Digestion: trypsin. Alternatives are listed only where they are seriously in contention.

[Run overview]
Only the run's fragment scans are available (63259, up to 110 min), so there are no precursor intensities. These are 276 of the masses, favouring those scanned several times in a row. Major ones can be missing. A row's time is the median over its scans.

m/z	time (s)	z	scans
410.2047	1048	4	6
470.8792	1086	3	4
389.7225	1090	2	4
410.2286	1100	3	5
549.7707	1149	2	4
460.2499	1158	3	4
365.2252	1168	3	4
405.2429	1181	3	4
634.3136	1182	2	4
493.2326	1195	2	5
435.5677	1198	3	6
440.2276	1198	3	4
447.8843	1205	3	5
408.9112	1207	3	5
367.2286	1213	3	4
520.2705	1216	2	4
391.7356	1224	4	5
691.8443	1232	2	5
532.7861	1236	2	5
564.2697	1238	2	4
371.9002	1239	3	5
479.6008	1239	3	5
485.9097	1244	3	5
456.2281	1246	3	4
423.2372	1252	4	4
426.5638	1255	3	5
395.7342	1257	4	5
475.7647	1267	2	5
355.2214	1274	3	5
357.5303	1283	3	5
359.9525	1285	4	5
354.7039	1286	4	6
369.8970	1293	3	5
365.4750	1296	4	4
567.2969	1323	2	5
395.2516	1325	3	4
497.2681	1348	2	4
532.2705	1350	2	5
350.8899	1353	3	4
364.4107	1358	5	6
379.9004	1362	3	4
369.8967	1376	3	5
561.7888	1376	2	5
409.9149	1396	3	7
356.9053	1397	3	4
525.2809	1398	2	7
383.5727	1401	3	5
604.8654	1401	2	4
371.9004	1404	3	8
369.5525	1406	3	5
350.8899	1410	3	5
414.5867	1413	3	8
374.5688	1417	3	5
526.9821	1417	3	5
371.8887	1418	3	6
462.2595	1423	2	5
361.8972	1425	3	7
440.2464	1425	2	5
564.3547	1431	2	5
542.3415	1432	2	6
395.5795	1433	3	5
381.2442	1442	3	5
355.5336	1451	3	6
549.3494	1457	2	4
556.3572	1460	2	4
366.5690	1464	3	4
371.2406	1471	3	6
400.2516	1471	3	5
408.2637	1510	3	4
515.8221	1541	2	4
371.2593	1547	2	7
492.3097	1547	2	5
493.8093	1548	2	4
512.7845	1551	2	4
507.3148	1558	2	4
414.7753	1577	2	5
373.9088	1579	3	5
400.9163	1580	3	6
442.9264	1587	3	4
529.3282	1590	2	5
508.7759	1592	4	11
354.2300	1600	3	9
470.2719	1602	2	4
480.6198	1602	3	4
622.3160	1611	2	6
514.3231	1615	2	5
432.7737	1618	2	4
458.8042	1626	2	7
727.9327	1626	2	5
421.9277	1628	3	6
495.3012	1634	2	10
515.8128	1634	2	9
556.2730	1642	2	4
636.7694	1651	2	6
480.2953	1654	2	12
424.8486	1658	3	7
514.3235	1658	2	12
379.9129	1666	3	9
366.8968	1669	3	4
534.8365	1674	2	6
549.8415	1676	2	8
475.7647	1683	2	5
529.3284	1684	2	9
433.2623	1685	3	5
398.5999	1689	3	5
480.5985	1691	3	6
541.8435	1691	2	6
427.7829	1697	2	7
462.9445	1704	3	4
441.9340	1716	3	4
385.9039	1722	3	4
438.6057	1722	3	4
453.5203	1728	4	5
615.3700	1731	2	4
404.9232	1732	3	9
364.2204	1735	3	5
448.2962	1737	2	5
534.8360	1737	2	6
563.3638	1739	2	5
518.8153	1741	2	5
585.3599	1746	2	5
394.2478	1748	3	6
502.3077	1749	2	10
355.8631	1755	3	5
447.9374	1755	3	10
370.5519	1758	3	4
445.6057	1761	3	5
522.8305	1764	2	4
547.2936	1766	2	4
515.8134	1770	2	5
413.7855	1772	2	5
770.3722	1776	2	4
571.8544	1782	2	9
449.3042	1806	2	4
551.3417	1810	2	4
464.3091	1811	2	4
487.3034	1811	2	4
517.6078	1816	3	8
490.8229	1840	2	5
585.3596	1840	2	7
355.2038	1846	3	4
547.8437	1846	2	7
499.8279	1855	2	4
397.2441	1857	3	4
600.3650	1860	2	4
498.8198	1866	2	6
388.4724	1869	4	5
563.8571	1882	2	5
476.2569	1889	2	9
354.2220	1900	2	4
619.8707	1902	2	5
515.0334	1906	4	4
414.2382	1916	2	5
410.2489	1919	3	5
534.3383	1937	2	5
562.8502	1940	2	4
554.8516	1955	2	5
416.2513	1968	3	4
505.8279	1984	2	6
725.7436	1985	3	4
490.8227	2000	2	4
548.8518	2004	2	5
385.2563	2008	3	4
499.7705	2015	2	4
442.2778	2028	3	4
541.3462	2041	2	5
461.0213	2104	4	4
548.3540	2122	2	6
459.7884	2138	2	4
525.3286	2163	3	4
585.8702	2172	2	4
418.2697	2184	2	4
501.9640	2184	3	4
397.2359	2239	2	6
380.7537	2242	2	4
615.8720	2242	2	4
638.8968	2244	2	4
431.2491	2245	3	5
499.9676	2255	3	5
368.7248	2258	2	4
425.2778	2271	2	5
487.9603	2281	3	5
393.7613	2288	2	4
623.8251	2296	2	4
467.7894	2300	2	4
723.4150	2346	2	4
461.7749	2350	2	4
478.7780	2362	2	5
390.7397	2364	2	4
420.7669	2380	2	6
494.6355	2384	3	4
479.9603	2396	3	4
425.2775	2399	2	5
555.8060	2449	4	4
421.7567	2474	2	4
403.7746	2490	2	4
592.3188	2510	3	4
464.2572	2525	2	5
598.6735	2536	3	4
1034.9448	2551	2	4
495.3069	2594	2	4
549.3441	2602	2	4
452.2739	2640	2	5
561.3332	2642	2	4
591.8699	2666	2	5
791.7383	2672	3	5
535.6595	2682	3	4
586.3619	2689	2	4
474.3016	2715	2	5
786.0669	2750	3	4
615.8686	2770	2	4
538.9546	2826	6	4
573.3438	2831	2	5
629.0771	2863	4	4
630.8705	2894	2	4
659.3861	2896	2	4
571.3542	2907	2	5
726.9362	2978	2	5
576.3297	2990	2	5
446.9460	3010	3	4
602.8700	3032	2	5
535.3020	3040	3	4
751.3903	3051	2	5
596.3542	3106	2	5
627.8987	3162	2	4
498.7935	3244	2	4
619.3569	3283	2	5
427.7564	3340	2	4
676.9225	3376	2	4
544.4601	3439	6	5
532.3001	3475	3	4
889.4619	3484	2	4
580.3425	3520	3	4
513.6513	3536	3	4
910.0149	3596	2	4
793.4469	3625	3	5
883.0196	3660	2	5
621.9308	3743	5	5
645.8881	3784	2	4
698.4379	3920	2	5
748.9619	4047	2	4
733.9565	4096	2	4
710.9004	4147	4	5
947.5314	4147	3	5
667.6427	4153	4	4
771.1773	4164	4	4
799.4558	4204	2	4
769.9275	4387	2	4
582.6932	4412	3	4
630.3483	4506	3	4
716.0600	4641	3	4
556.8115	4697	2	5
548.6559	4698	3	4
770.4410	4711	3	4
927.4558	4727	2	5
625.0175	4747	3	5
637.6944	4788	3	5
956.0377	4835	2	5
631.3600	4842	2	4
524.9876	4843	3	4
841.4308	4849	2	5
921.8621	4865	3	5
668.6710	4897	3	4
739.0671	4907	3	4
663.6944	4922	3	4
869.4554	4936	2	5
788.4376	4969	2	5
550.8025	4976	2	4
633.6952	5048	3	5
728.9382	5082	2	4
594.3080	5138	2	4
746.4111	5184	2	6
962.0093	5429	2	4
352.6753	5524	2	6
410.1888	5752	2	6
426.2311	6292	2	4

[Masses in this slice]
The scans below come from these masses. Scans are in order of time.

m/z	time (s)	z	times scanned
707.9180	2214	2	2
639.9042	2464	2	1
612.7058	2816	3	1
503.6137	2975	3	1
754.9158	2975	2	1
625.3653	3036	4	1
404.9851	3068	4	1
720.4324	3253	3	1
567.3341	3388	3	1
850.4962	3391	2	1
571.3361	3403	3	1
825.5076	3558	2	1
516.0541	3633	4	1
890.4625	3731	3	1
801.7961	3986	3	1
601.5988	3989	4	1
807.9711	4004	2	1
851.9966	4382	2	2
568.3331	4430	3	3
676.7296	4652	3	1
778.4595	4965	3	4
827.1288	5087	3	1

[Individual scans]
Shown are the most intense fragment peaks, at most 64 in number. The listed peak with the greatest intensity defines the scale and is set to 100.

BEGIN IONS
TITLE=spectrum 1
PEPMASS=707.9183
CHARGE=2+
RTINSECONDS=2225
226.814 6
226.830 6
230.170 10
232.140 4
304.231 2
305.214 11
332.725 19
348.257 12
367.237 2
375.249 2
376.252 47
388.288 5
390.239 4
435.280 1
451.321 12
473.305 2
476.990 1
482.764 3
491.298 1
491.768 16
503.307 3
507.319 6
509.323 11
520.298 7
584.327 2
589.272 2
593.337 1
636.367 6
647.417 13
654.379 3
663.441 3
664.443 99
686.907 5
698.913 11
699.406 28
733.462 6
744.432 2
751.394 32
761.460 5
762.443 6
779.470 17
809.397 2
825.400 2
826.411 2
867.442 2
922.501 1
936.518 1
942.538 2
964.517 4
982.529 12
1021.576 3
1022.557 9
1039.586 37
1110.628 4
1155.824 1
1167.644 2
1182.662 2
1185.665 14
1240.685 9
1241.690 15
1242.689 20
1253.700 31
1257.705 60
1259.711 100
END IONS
Explained peaks: 305.21 tag ion, 348.26 a1+, 376.25 b1+, 390.24 y4++, 451.32 y1+, 473.31 b2+, 482.76 b6++, 520.30 y6++, 589.27 PYN(+0.98)GR internal, 636.37 b3+, 647.42 y3-NH3+, 664.44 y3+, 698.91 precursor-H2O++, 699.41 precursor-NH3++, 751.39 b4+, 761.46 y4-H2O+, 762.44 y4-NH3+, 779.47 y4+, 936.52 a6+, 942.54 y5+, 964.52 b6+, 1022.56 y6-NH3+, 1039.59 y6+
First choice: (+304.21)-APYN(+0.98)GRK(+304.21)
Confidence: very high
Other possibilities: none close

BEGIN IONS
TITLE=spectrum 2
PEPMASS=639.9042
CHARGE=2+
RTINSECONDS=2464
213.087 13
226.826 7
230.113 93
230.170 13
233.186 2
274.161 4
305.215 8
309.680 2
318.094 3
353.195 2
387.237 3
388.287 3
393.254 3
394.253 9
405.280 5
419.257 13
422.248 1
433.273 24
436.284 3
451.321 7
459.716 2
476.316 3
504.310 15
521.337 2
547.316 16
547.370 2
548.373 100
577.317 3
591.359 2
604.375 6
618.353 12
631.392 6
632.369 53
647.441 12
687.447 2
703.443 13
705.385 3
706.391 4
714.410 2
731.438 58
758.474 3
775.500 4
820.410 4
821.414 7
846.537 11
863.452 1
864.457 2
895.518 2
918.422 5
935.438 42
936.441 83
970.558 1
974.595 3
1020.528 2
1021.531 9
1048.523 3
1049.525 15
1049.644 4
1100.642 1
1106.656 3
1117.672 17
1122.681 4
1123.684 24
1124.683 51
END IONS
Explained peaks: none
First choice: unassigned

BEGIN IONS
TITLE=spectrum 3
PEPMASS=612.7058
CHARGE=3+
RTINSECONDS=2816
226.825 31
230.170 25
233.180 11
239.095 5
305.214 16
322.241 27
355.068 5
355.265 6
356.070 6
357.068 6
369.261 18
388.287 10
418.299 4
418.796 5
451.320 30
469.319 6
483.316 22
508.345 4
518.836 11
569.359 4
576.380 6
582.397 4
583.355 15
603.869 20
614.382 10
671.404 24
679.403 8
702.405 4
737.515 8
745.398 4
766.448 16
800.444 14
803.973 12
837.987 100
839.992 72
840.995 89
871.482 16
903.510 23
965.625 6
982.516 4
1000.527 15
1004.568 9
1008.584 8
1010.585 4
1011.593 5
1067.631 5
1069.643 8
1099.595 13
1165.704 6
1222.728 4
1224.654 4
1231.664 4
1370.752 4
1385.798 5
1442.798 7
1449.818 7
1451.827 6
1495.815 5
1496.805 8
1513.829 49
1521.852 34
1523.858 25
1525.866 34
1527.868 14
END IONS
Explained peaks: 305.21 tag ion, 369.26 b1++, 418.80 b2++, 451.32 y1+, 483.32 b3++, 518.84 b4++, 583.36 b5++, 614.38 y2+, 671.40 y3+, 737.52 b1+, 800.44 y4+, 871.48 y5+, 965.63 b3+, 982.52 y6-H2O+, 1000.53 y6+, 1099.60 y7+, 1165.70 b5+, 1222.73 b6+, 1385.80 b7+
First choice: (+304.21)-K(+304.21)VEAEGYK(+304.21)
Confidence: very high
Other possibilities: none close

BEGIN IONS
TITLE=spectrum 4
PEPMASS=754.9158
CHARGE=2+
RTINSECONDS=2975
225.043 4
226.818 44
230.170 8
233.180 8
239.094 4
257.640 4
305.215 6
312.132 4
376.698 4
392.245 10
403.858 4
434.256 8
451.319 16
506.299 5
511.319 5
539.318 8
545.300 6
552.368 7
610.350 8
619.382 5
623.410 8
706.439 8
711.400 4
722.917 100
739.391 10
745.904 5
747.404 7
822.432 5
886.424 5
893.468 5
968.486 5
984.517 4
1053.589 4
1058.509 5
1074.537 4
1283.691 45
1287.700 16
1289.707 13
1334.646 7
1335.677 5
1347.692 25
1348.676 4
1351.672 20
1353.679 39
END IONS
Explained peaks: 305.22 tag ion, 392.25 b1+, 451.32 y1+, 511.32 a2+, 539.32 b2+, 552.37 y2+, 610.35 b3+, 623.41 y3+, 706.44 y4-CH4SO+, 711.40 a4+, 722.92 precursor-CH4SO++, 739.39 b4+, 745.90 precursor-H2O++, 822.43 b5-CH4SO+, 886.42 b5+, 893.47 b6-CH4SO+, 1053.59 y7-CH4SO+, 1058.51 b7+
First choice: (+304.21)-SFAEM(+15.99)ATK(+304.21)
Confidence: very high
Other possibilities: none close

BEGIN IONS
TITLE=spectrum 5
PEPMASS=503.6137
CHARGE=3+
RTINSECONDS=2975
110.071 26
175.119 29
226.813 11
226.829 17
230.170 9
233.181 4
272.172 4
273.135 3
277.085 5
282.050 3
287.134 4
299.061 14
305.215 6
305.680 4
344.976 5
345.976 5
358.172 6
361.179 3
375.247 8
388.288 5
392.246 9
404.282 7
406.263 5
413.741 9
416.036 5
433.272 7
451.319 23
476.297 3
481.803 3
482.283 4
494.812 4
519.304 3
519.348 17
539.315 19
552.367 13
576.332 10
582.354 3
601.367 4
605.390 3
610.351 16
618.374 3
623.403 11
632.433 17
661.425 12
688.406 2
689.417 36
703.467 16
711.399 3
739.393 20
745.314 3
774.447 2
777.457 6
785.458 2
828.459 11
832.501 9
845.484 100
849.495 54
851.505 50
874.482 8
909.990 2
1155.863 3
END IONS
The same neutral mass as scan 4, in a different charge state and at about the same time. Recurring here: scan 4's b1+, b2+, b3+, b4+, y1+, y2+ and y3+.
Explained peaks: 305.22 tag ion, 392.25 b1+, 451.32 y1+, 482.28 precursor-CH4SO+++, 539.32 b2+, 552.37 y2+, 582.35 a3+, 605.39 y3-H2O+, 610.35 b3+, 623.40 y3+, 711.40 a4+, 739.39 b4+
First choice: (+304.21)-SFAEM(+15.99)ATK(+304.21)
Confidence: very high
Other possibilities: none close

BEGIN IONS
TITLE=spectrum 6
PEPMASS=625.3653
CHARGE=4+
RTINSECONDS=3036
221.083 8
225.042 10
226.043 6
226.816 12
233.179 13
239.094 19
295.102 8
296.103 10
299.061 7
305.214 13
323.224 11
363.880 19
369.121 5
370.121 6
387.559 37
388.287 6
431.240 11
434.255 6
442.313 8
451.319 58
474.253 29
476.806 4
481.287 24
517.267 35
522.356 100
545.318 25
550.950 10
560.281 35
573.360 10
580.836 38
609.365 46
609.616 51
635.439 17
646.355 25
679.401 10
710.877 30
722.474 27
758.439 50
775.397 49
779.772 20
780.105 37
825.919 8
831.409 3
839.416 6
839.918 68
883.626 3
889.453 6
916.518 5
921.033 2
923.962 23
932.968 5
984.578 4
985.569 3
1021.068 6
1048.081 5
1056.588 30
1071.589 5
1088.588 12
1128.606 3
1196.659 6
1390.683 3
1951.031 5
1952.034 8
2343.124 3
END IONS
Explained peaks: 305.21 tag ion, 434.26 b1+, 442.31 y2++, 451.32 y1+, 573.36 y4++, 609.37 precursor-CH4SO++++, 609.62 precursor-CH4SO++++ iso1, 679.40 y6++, 883.63 y2+
First choice: (+304.21)-EGM(+15.99)K(+304.21)APDFDK(+304.21)K(+304.21)
Confidence: high
Other possibilities: none close

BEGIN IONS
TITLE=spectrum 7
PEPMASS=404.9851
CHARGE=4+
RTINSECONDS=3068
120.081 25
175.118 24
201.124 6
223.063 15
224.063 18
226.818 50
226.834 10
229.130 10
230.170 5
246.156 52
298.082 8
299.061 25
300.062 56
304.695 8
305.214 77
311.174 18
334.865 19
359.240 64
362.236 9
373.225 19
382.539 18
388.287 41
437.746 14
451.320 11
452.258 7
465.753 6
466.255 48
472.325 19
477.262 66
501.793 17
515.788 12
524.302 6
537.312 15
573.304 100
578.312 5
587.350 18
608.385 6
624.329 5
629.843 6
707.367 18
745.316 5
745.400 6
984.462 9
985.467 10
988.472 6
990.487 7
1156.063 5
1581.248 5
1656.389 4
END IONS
Explained peaks: 120.08 imm(F), 175.12 y1+, 229.13 y2-NH3+, 246.16 y2+, 304.70 b2++, 305.21 tag ion, 311.17 b5+++, 359.24 y3+, 373.23 b3++, 382.54 b7+++, 437.75 b4++, 466.26 b5++, 472.33 y4+, 515.79 b6++, 573.30 b7++, 587.35 y5+, 608.39 b2+, 629.84 b8++
First choice: (+304.21)-FRHEGVDLIAR
Confidence: very high
Other possibilities: none close

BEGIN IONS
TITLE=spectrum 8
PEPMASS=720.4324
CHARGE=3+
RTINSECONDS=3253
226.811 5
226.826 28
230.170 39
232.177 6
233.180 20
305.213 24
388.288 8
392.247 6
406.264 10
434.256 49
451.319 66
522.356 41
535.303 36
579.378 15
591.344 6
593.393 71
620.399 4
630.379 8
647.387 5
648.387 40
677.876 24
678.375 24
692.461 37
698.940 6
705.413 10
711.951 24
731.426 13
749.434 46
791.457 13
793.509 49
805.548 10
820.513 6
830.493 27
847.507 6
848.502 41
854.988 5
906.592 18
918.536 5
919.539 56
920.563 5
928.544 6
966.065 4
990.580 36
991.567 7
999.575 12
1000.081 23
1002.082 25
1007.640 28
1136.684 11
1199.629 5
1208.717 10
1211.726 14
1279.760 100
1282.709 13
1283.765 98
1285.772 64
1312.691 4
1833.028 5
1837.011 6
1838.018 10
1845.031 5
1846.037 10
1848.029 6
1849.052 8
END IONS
Explained peaks: 305.21 tag ion, 392.25 b1+, 451.32 y1+, 579.38 y2+, 591.34 b3+, 677.88 b7++, 678.38 b4+, 692.46 y3+, 805.55 y4+, 854.99 b10++, 920.56 y5+
First choice: (+304.21)-SAQSK(+304.21)EDLIQK(+304.21)
Confidence: high
Other possibilities: none close
Looks chimeric with: (+304.21)-ETITVAAK(+304.21) [z=2] - 522.36 y2+, 535.30 b2+, 593.39 y3+, 648.39 b3+, 749.43 b4+, 793.51 y5+, 848.50 b5+, 906.59 y6+, 919.54 b6+, 990.58 b7+, 1007.64 y7+

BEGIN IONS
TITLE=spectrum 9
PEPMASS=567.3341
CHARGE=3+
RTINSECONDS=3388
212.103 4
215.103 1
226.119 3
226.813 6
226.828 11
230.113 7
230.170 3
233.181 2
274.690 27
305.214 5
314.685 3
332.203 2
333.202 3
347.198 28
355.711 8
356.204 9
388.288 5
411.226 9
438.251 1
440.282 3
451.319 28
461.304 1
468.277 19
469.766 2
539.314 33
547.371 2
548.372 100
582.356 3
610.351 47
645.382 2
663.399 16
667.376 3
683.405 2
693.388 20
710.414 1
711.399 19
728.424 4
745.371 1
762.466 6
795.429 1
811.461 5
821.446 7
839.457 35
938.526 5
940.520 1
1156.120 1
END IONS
Explained peaks: 212.10 TQ-H2O internal, 215.10 VD internal, 230.11 TQ internal, 274.69 y2++, 305.21 tag ion, 332.20 y3++, 411.23 VVDP internal, 440.28 a1+, 451.32 y1+, 468.28 b1+, 539.31 b2+, 548.37 y2+, 582.36 a3+, 610.35 b3+, 645.38 y3-H2O+, 663.40 y3+, 683.41 a4+, 693.39 b4-H2O+, 711.40 b4+, 762.47 y4+, 811.46 a5+, 821.45 b5-H2O+, 839.46 b5+, 938.53 b6+
First choice: (+304.21)-YAATQVVDPK(+304.21)
Confidence: very high
Other possibilities: none close

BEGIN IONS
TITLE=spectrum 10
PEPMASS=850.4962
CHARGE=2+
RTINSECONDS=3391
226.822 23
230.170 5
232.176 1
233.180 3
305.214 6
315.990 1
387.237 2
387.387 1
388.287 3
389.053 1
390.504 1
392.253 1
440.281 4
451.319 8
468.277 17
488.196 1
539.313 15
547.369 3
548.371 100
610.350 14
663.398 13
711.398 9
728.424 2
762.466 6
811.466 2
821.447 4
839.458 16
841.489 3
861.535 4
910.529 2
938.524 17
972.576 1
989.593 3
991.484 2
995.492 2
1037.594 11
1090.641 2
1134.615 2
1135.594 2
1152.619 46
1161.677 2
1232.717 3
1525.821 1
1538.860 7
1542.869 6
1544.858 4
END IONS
Same neutral mass as scan 9, at another charge and at about the same time. The peaks in common include scan 9's b3+, b4+, b5+, b6+, y1+, y2+, y3+ and y4+.
Explained peaks: 305.21 tag ion, 440.28 a1+, 451.32 y1+, 468.28 b1+, 539.31 b2+, 548.37 y2+, 610.35 b3+, 663.40 y3+, 711.40 b4+, 762.47 y4+, 811.47 a5+, 821.45 b5-H2O+, 839.46 b5+, 841.49 precursor-H2O++, 861.54 y5+, 910.53 a6+, 938.52 b6+, 989.59 y6+, 1037.59 b7+, 1090.64 y7+, 1134.62 b8-H2O+, 1135.59 b8-NH3+, 1152.62 b8+, 1161.68 y8+, 1232.72 y9+
First choice: (+304.21)-YAATQVVDPK(+304.21)
Confidence: very high
Other possibilities: none close

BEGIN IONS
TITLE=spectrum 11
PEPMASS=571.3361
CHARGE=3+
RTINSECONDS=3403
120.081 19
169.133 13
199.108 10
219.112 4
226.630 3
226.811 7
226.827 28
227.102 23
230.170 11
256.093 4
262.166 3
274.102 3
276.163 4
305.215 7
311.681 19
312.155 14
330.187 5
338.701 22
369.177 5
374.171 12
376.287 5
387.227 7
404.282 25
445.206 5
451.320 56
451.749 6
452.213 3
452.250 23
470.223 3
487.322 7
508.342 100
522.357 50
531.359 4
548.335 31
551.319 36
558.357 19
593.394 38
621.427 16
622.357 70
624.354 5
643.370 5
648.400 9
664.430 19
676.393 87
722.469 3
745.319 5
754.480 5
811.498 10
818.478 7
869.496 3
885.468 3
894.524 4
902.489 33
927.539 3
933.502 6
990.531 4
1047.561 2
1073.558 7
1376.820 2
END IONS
Explained peaks: 256.09 DGT-H2O internal, 274.10 DGT internal, 305.22 tag ion, 312.16 PVD internal, 369.18 PVDG internal, 451.32 y1+, 452.25 b1+, 470.22 PVDGT internal, 487.32 b2-CH4SO+, 508.34 y2+, 551.32 b2+, 558.36 b3-CH4SO+, 621.43 y3+, 622.36 b3+, 722.47 y4+, 754.48 b5-CH4SO+, 818.48 b5+, 894.52 y6+, 933.50 b6+, 990.53 b7+, 1073.56 b8-H2O+
First choice: (+304.21)-M(+15.99)VAPVDGTIGK(+304.21)
Confidence: very high
Other possibilities: none close

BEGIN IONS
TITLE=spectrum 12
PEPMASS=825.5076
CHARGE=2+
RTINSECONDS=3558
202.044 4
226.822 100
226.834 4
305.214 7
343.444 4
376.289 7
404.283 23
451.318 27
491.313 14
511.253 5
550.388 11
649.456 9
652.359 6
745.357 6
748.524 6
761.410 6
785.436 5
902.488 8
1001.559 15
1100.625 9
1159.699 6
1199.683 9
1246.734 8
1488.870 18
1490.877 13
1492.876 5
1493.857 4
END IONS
Explained peaks: 305.21 tag ion, 376.29 a1+, 404.28 b1+, 451.32 y1+, 491.31 b2+, 511.25 PANEV internal, 550.39 y2+, 649.46 y3+, 748.52 y4+, 902.49 b6+, 1001.56 b7+, 1100.63 b8+, 1159.70 y8+, 1199.68 b9+, 1246.73 y9+
First choice: (+304.21)-VSPANEVVVK(+304.21)
Confidence: very high
Other possibilities: none close

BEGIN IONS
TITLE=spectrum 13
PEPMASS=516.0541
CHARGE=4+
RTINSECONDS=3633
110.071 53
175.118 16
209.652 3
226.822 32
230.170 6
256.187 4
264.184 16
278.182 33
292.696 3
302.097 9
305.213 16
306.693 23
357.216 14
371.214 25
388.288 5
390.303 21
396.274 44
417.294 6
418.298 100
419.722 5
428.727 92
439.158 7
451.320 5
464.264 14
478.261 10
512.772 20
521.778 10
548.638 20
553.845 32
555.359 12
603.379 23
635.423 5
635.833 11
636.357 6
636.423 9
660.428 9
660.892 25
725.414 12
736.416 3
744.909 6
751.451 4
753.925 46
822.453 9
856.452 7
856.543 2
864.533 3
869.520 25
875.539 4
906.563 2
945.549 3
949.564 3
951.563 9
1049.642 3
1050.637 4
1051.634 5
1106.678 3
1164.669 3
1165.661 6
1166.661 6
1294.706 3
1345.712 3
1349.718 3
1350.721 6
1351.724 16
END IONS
Explained peaks: 110.07 imm(H), 175.12 y1+, 278.18 b2++, 302.10 GED internal, 305.21 tag ion, 306.69 b3++, 371.21 b4++, 390.30 a1+, 396.27 y4++, 418.30 b1+, 419.72 b5-H2O++, 428.73 b5++, 439.16 HGED internal, 478.26 b6++, 512.77 b7-H2O++, 521.78 b7++, 548.64 y12+++, 553.85 y7++, 555.36 b2+, 603.38 y8++, 635.83 b9++, 660.89 y9++, 725.41 y10++, 753.93 y11++, 822.45 y12++, 856.45 b5+, 906.56 y5+, 1106.68 y7+
First choice: (+304.21)-LHGEDVSLDALK(+304.21)R
Confidence: very high
Other possibilities: none close

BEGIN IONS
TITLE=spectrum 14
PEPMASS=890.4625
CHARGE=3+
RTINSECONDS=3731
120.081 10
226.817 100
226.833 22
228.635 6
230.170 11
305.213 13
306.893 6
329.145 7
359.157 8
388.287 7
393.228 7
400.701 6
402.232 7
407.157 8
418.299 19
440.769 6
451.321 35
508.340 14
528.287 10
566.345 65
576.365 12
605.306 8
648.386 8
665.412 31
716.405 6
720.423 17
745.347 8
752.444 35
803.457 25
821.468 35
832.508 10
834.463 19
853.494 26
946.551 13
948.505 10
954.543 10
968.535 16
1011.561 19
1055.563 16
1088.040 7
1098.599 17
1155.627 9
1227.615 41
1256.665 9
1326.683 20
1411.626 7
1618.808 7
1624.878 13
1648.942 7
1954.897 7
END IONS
Explained peaks: 120.08 imm(F), 305.21 tag ion, 359.16 SGDV internal, 407.16 FSGD internal, 418.30 b1+, 451.32 y1+, 566.35 y2+, 576.37 b3+, 648.39 y3-NH3+, 665.41 y3+, 720.42 b5+, 752.44 y4+, 803.46 b6-H2O+, 821.47 b6+, 853.49 y5+, 954.54 y6+, 968.54 b7+, 1011.56 y7+, 1055.56 b8+, 1098.60 y8+, 1227.62 b10+, 1256.67 y10+, 1326.68 b11+
First choice: (+304.21)-LGTGSTFSGDVSGTSGTTSVDK(+304.21)
Confidence: very high
Other possibilities: none close
Looks chimeric with: (+304.21)-LTEALNPNDK(+304.21)G [z=2] - 508.34 y2+, 832.51 b5+, 834.46 y5+, 946.55 b6+, 948.51 y6+

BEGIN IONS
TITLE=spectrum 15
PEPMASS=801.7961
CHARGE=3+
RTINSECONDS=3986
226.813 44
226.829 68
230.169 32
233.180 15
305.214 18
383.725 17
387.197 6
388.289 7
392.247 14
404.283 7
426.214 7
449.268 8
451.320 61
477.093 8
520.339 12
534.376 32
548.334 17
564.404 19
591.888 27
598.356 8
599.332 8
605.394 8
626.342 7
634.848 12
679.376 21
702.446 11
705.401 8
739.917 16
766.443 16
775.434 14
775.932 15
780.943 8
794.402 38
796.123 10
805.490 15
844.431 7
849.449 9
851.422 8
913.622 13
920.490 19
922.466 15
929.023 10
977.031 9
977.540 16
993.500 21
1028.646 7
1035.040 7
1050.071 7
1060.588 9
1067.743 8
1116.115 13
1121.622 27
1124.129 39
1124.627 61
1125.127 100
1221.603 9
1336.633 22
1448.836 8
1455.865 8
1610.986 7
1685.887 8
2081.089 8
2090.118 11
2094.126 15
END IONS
Explained peaks: 305.21 tag ion, 392.25 b1+, 449.27 b2+, 451.32 y1+, 520.34 a3+, 534.38 y4++, 548.33 b3+, 564.40 y2+, 591.89 y5++, 679.38 b4+, 794.40 b5+, 796.12 precursor-NH3+++, 805.49 y10++, 851.42 b6+, 920.49 b13++, 922.47 b7+, 977.03 b14++, 977.54 b14++ iso1, 993.50 b8+, 1067.74 y4+, 1221.60 b10+, 1336.63 b11+
First choice: (+304.21)-SGVMDGAALDDAK(+304.21)IK(+304.21)
Confidence: very high
Other possibilities: none close

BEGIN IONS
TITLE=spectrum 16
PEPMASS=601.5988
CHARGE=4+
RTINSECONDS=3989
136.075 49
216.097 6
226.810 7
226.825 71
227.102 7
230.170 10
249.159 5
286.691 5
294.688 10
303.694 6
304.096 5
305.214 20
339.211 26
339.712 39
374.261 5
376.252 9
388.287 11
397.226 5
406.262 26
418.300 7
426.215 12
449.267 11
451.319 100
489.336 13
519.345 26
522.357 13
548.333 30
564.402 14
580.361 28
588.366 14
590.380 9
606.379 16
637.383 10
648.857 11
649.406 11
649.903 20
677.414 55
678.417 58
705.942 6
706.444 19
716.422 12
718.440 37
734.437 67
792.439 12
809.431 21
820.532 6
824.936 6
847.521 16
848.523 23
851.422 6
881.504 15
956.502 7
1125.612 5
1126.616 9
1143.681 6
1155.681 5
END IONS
The same neutral mass as scan 15, in a different charge state and at about the same time. Recurring here: scan 15's b2+, b3+, b6+, y1+ and y2+.
Explained peaks: 305.21 tag ion, 449.27 b2+, 451.32 y1+, 548.33 b3+, 564.40 y2+, 649.41 y6++, 705.94 y7++, 851.42 b6+
First choice: (+304.21)-SGVMDGAALDDAK(+304.21)IK(+304.21)
Confidence: very high
Other possibilities: none close
Looks chimeric with: (+304.21)-TISQLYDPEK(+304.21) [z=3] - 519.35 b2+, 580.36 y2+, 606.38 b3+, 677.41 y3+, 734.44 b4+, 792.44 y4+, 847.52 b5+, 1125.61 b7+

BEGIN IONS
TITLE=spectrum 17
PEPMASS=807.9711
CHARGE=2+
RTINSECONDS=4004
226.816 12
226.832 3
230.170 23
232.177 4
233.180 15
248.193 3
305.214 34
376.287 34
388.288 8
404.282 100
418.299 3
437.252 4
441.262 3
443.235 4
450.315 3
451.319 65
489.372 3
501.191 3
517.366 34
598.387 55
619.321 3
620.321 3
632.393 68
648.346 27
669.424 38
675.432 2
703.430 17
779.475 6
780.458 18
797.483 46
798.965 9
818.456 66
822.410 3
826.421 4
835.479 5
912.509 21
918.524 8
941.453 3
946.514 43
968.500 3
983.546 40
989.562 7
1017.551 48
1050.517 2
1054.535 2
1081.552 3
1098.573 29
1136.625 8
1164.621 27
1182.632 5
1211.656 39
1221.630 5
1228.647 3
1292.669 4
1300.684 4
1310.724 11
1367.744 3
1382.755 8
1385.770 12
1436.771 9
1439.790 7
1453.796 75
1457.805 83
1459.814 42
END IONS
Explained peaks: 305.21 tag ion, 376.29 a1+, 404.28 b1+, 451.32 y1+, 489.37 a2+, 517.37 b2+, 598.39 y2+, 632.39 b3+, 669.42 y3+, 675.43 a4+, 703.43 b4+, 779.48 y4-H2O+, 780.46 y4-NH3+, 797.48 y4+, 798.97 precursor-H2O++, 818.46 b5+, 912.51 y5+, 918.52 a6+, 946.51 b6+, 983.55 y6+, 989.56 a7+, 1017.55 b7+, 1081.55 y7-NH3+, 1098.57 y7+, 1136.63 a8+, 1164.62 b8+, 1211.66 y8+
First choice: (+304.21)-VIDADQAFK(+304.21)
Confidence: very high
Other possibilities: none close

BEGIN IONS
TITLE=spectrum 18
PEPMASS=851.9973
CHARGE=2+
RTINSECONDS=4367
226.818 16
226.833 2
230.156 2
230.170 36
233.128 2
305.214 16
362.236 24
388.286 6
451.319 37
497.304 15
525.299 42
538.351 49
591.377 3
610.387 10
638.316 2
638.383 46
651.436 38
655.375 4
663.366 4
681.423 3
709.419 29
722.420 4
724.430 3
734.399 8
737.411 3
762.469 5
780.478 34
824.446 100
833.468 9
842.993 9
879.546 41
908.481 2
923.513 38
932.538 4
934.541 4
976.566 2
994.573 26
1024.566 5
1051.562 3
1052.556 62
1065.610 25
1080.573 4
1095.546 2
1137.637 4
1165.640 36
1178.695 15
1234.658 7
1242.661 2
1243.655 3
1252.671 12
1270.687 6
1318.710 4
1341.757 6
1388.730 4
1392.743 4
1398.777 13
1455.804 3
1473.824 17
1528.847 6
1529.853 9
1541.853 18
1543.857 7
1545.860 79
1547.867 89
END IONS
Explained peaks: 305.21 tag ion, 362.24 b1+, 451.32 y1+, 497.30 a2+, 525.30 b2+, 538.35 y2+, 610.39 a3+, 638.38 b3+, 651.44 y3+, 681.42 a4+, 709.42 b4+, 762.47 y4-H2O+, 780.48 y4+, 824.45 b5+, 842.99 precursor-H2O++, 879.55 y5+, 923.51 b6+, 976.57 y6-H2O+, 994.57 y6+, 1024.57 a7+, 1052.56 b7+, 1065.61 y7+, 1165.64 b8+, 1178.70 y8+, 1234.66 b9-H2O+, 1252.67 b9+, 1341.76 y9+
First choice: (+304.21)-GYLADVELSK(+304.21)
Confidence: very high
Other possibilities: none close
Looks chimeric with: (+304.21)-DSVGAVVM(+15.99)GPYADLAEGM(+15.99)K(+304.21) [z=3] - 655.38 y3+, 663.37 b4+, 734.40 b5+, 833.47 b6+, 932.54 b7+

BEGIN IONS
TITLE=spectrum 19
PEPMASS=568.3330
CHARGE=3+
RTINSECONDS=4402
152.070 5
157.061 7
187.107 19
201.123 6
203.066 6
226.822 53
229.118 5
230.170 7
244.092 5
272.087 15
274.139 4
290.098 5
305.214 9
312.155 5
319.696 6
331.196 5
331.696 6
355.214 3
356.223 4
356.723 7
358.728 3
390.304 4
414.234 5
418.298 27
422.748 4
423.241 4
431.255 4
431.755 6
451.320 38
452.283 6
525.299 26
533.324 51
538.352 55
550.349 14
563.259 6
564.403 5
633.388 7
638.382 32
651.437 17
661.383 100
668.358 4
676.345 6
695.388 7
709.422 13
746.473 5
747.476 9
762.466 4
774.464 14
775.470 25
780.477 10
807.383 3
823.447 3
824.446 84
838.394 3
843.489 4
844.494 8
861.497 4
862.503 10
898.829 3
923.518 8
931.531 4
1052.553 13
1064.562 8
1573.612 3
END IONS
Same neutral mass as scan 18, in a different charge state. Recurring here: that scan's b4+, b5+, b6+, b7+, y1+, y2+, y3+ and y4+.
Explained peaks: 305.21 tag ion, 451.32 y1+, 525.30 b2+, 538.35 y2+, 638.38 b3+, 651.44 y3+, 709.42 b4+, 762.47 y4-H2O+, 780.48 y4+, 824.45 b5+, 923.52 b6+, 1052.55 b7+
First choice: (+304.21)-GYLADVELSK(+304.21)
Confidence: very high
Other possibilities: none close

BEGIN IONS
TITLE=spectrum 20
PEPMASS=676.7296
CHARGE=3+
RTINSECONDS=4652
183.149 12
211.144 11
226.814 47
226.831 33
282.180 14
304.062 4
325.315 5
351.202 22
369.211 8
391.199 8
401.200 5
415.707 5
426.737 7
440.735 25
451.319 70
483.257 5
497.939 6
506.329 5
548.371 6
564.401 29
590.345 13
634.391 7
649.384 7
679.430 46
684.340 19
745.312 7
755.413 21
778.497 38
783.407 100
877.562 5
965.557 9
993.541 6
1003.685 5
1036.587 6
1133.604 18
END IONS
Explained peaks: 183.15 PI-CO internal, 211.14 PI internal, 282.18 PIA internal, 369.21 PIAS internal, 401.20 SVVD internal, 440.74 b8++, 451.32 y1+, 564.40 y2+, 679.43 y3+, 684.34 b6+, 755.41 a7+, 778.50 y4+, 783.41 b7+, 877.56 y5+, 993.54 b9+, 1133.60 b11-H2O+
First choice: NNRGELVPIASVVDIK(+304.21)
Confidence: very high
Other possibilities: none close

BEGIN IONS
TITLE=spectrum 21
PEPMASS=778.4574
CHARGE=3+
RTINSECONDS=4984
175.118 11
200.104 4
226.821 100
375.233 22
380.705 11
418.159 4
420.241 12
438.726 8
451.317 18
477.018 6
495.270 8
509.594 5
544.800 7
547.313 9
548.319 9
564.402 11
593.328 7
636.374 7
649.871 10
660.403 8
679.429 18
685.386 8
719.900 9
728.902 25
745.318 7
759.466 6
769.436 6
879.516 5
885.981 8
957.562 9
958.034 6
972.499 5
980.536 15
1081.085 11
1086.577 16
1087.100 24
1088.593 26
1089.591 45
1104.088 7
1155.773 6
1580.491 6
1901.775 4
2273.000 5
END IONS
Compared with scan 20, this peptide measures about 305.18 Da heavier. The peaks in common include scan 20's y1+, y2+ and y3+. Shifted by that mass, divided by the ion's charge: scan 20's b7+ to 1088.59, b8++ to 593.33.
Explained peaks: 420.24 b1+, 438.73 b5++, 451.32 y1+, 495.27 b6++, 544.80 b7++, 564.40 y2+, 593.33 b8++, 649.87 b9++, 679.43 y3+, 685.39 b10++, 719.90 b11-H2O++, 728.90 b11++, 769.44 b12-H2O++, 957.56 y15++, 972.50 b6-NH3+, 1088.59 b7+
First choice: (+304.21)-N(+0.98)NRGELVPIASVVDIK(+304.21)
Confidence: very high
Other possibilities: none close

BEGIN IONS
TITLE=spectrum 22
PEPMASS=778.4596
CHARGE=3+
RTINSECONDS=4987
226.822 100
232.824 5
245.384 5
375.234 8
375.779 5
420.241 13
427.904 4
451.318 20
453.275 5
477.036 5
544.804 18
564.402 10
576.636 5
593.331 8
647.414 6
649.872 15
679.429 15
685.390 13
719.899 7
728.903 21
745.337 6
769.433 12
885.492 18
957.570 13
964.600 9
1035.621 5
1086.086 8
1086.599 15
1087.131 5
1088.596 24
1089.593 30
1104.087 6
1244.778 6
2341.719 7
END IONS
Same precursor as scan 21 and at about the same time. Shared peaks include that scan's b8++, b9++, b10++, b11++, y1+, y2+, y3+ and y15++.
Explained peaks: 420.24 b1+, 451.32 y1+, 544.80 b7++, 564.40 y2+, 593.33 b8++, 649.87 b9++, 679.43 y3+, 685.39 b10++, 719.90 b11-H2O++, 728.90 b11++, 769.43 b12-H2O++, 885.49 b14++, 957.57 y15++, 964.60 y6+, 1088.60 b7+, 1089.59 b7+ iso1
First choice: (+304.21)-N(+0.98)NRGELVPIASVVDIK(+304.21)
Confidence: very high
Other possibilities: none close

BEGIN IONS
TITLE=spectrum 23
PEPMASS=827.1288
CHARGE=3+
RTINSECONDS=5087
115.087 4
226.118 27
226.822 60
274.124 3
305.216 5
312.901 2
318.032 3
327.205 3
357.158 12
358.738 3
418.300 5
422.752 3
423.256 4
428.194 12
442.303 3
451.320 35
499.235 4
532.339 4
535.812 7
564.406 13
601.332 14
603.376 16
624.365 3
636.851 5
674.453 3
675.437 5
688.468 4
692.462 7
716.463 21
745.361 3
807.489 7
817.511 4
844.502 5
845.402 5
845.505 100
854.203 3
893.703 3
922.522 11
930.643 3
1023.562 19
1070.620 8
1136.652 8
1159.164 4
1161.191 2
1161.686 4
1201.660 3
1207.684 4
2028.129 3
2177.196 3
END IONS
Explained peaks: 226.12 PQ internal, 274.12 MAA internal, 305.22 tag ion, 357.16 PQM internal, 418.30 b1+, 428.19 PQMA internal, 451.32 y1+, 499.24 PQMAA internal, 532.34 b2+, 564.41 y2+, 603.38 b3+, 674.45 y3-H2O+, 675.44 y3-NH3+, 688.47 a4+, 692.46 y3+, 716.46 b4+, 807.49 y4+, 817.51 a5+, 845.51 b5+, 922.52 y5+, 1023.56 y6+, 1070.62 b7+, 1136.65 y7+, 1201.66 b8+, 1207.68 y8+
First choice: (+304.21)-INALEPQMAALTDDQLK(+304.21)
Confidence: very high
Other possibilities: none close

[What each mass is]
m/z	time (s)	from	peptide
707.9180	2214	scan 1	(+304.21)-APYN(+0.98)GRK(+304.21)
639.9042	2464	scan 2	unknown
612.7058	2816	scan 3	(+304.21)-K(+304.21)VEAEGYK(+304.21)
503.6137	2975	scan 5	(+304.21)-SFAEM(+15.99)ATK(+304.21)
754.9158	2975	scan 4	(+304.21)-SFAEM(+15.99)ATK(+304.21)
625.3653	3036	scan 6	(+304.21)-EGM(+15.99)K(+304.21)APDFDK(+304.21)K(+304.21)
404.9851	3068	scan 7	(+304.21)-FRHEGVDLIAR
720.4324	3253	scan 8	(+304.21)-SAQSK(+304.21)EDLIQK(+304.21)
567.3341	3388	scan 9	(+304.21)-YAATQVVDPK(+304.21)
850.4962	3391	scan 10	(+304.21)-YAATQVVDPK(+304.21)
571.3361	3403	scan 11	(+304.21)-M(+15.99)VAPVDGTIGK(+304.21)
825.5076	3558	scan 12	(+304.21)-VSPANEVVVK(+304.21)
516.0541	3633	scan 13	(+304.21)-LHGEDVSLDALK(+304.21)R
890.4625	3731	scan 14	(+304.21)-LGTGSTFSGDVSGTSGTTSVDK(+304.21)
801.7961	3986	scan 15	(+304.21)-SGVMDGAALDDAK(+304.21)IK(+304.21)
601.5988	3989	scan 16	(+304.21)-SGVMDGAALDDAK(+304.21)IK(+304.21)
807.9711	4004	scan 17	(+304.21)-VIDADQAFK(+304.21)
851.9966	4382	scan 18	(+304.21)-GYLADVELSK(+304.21)
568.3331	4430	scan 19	(+304.21)-GYLADVELSK(+304.21)
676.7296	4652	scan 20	NNRGELVPIASVVDIK(+304.21)
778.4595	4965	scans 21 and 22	(+304.21)-N(+0.98)NRGELVPIASVVDIK(+304.21)
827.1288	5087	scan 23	(+304.21)-INALEPQMAALTDDQLK(+304.21)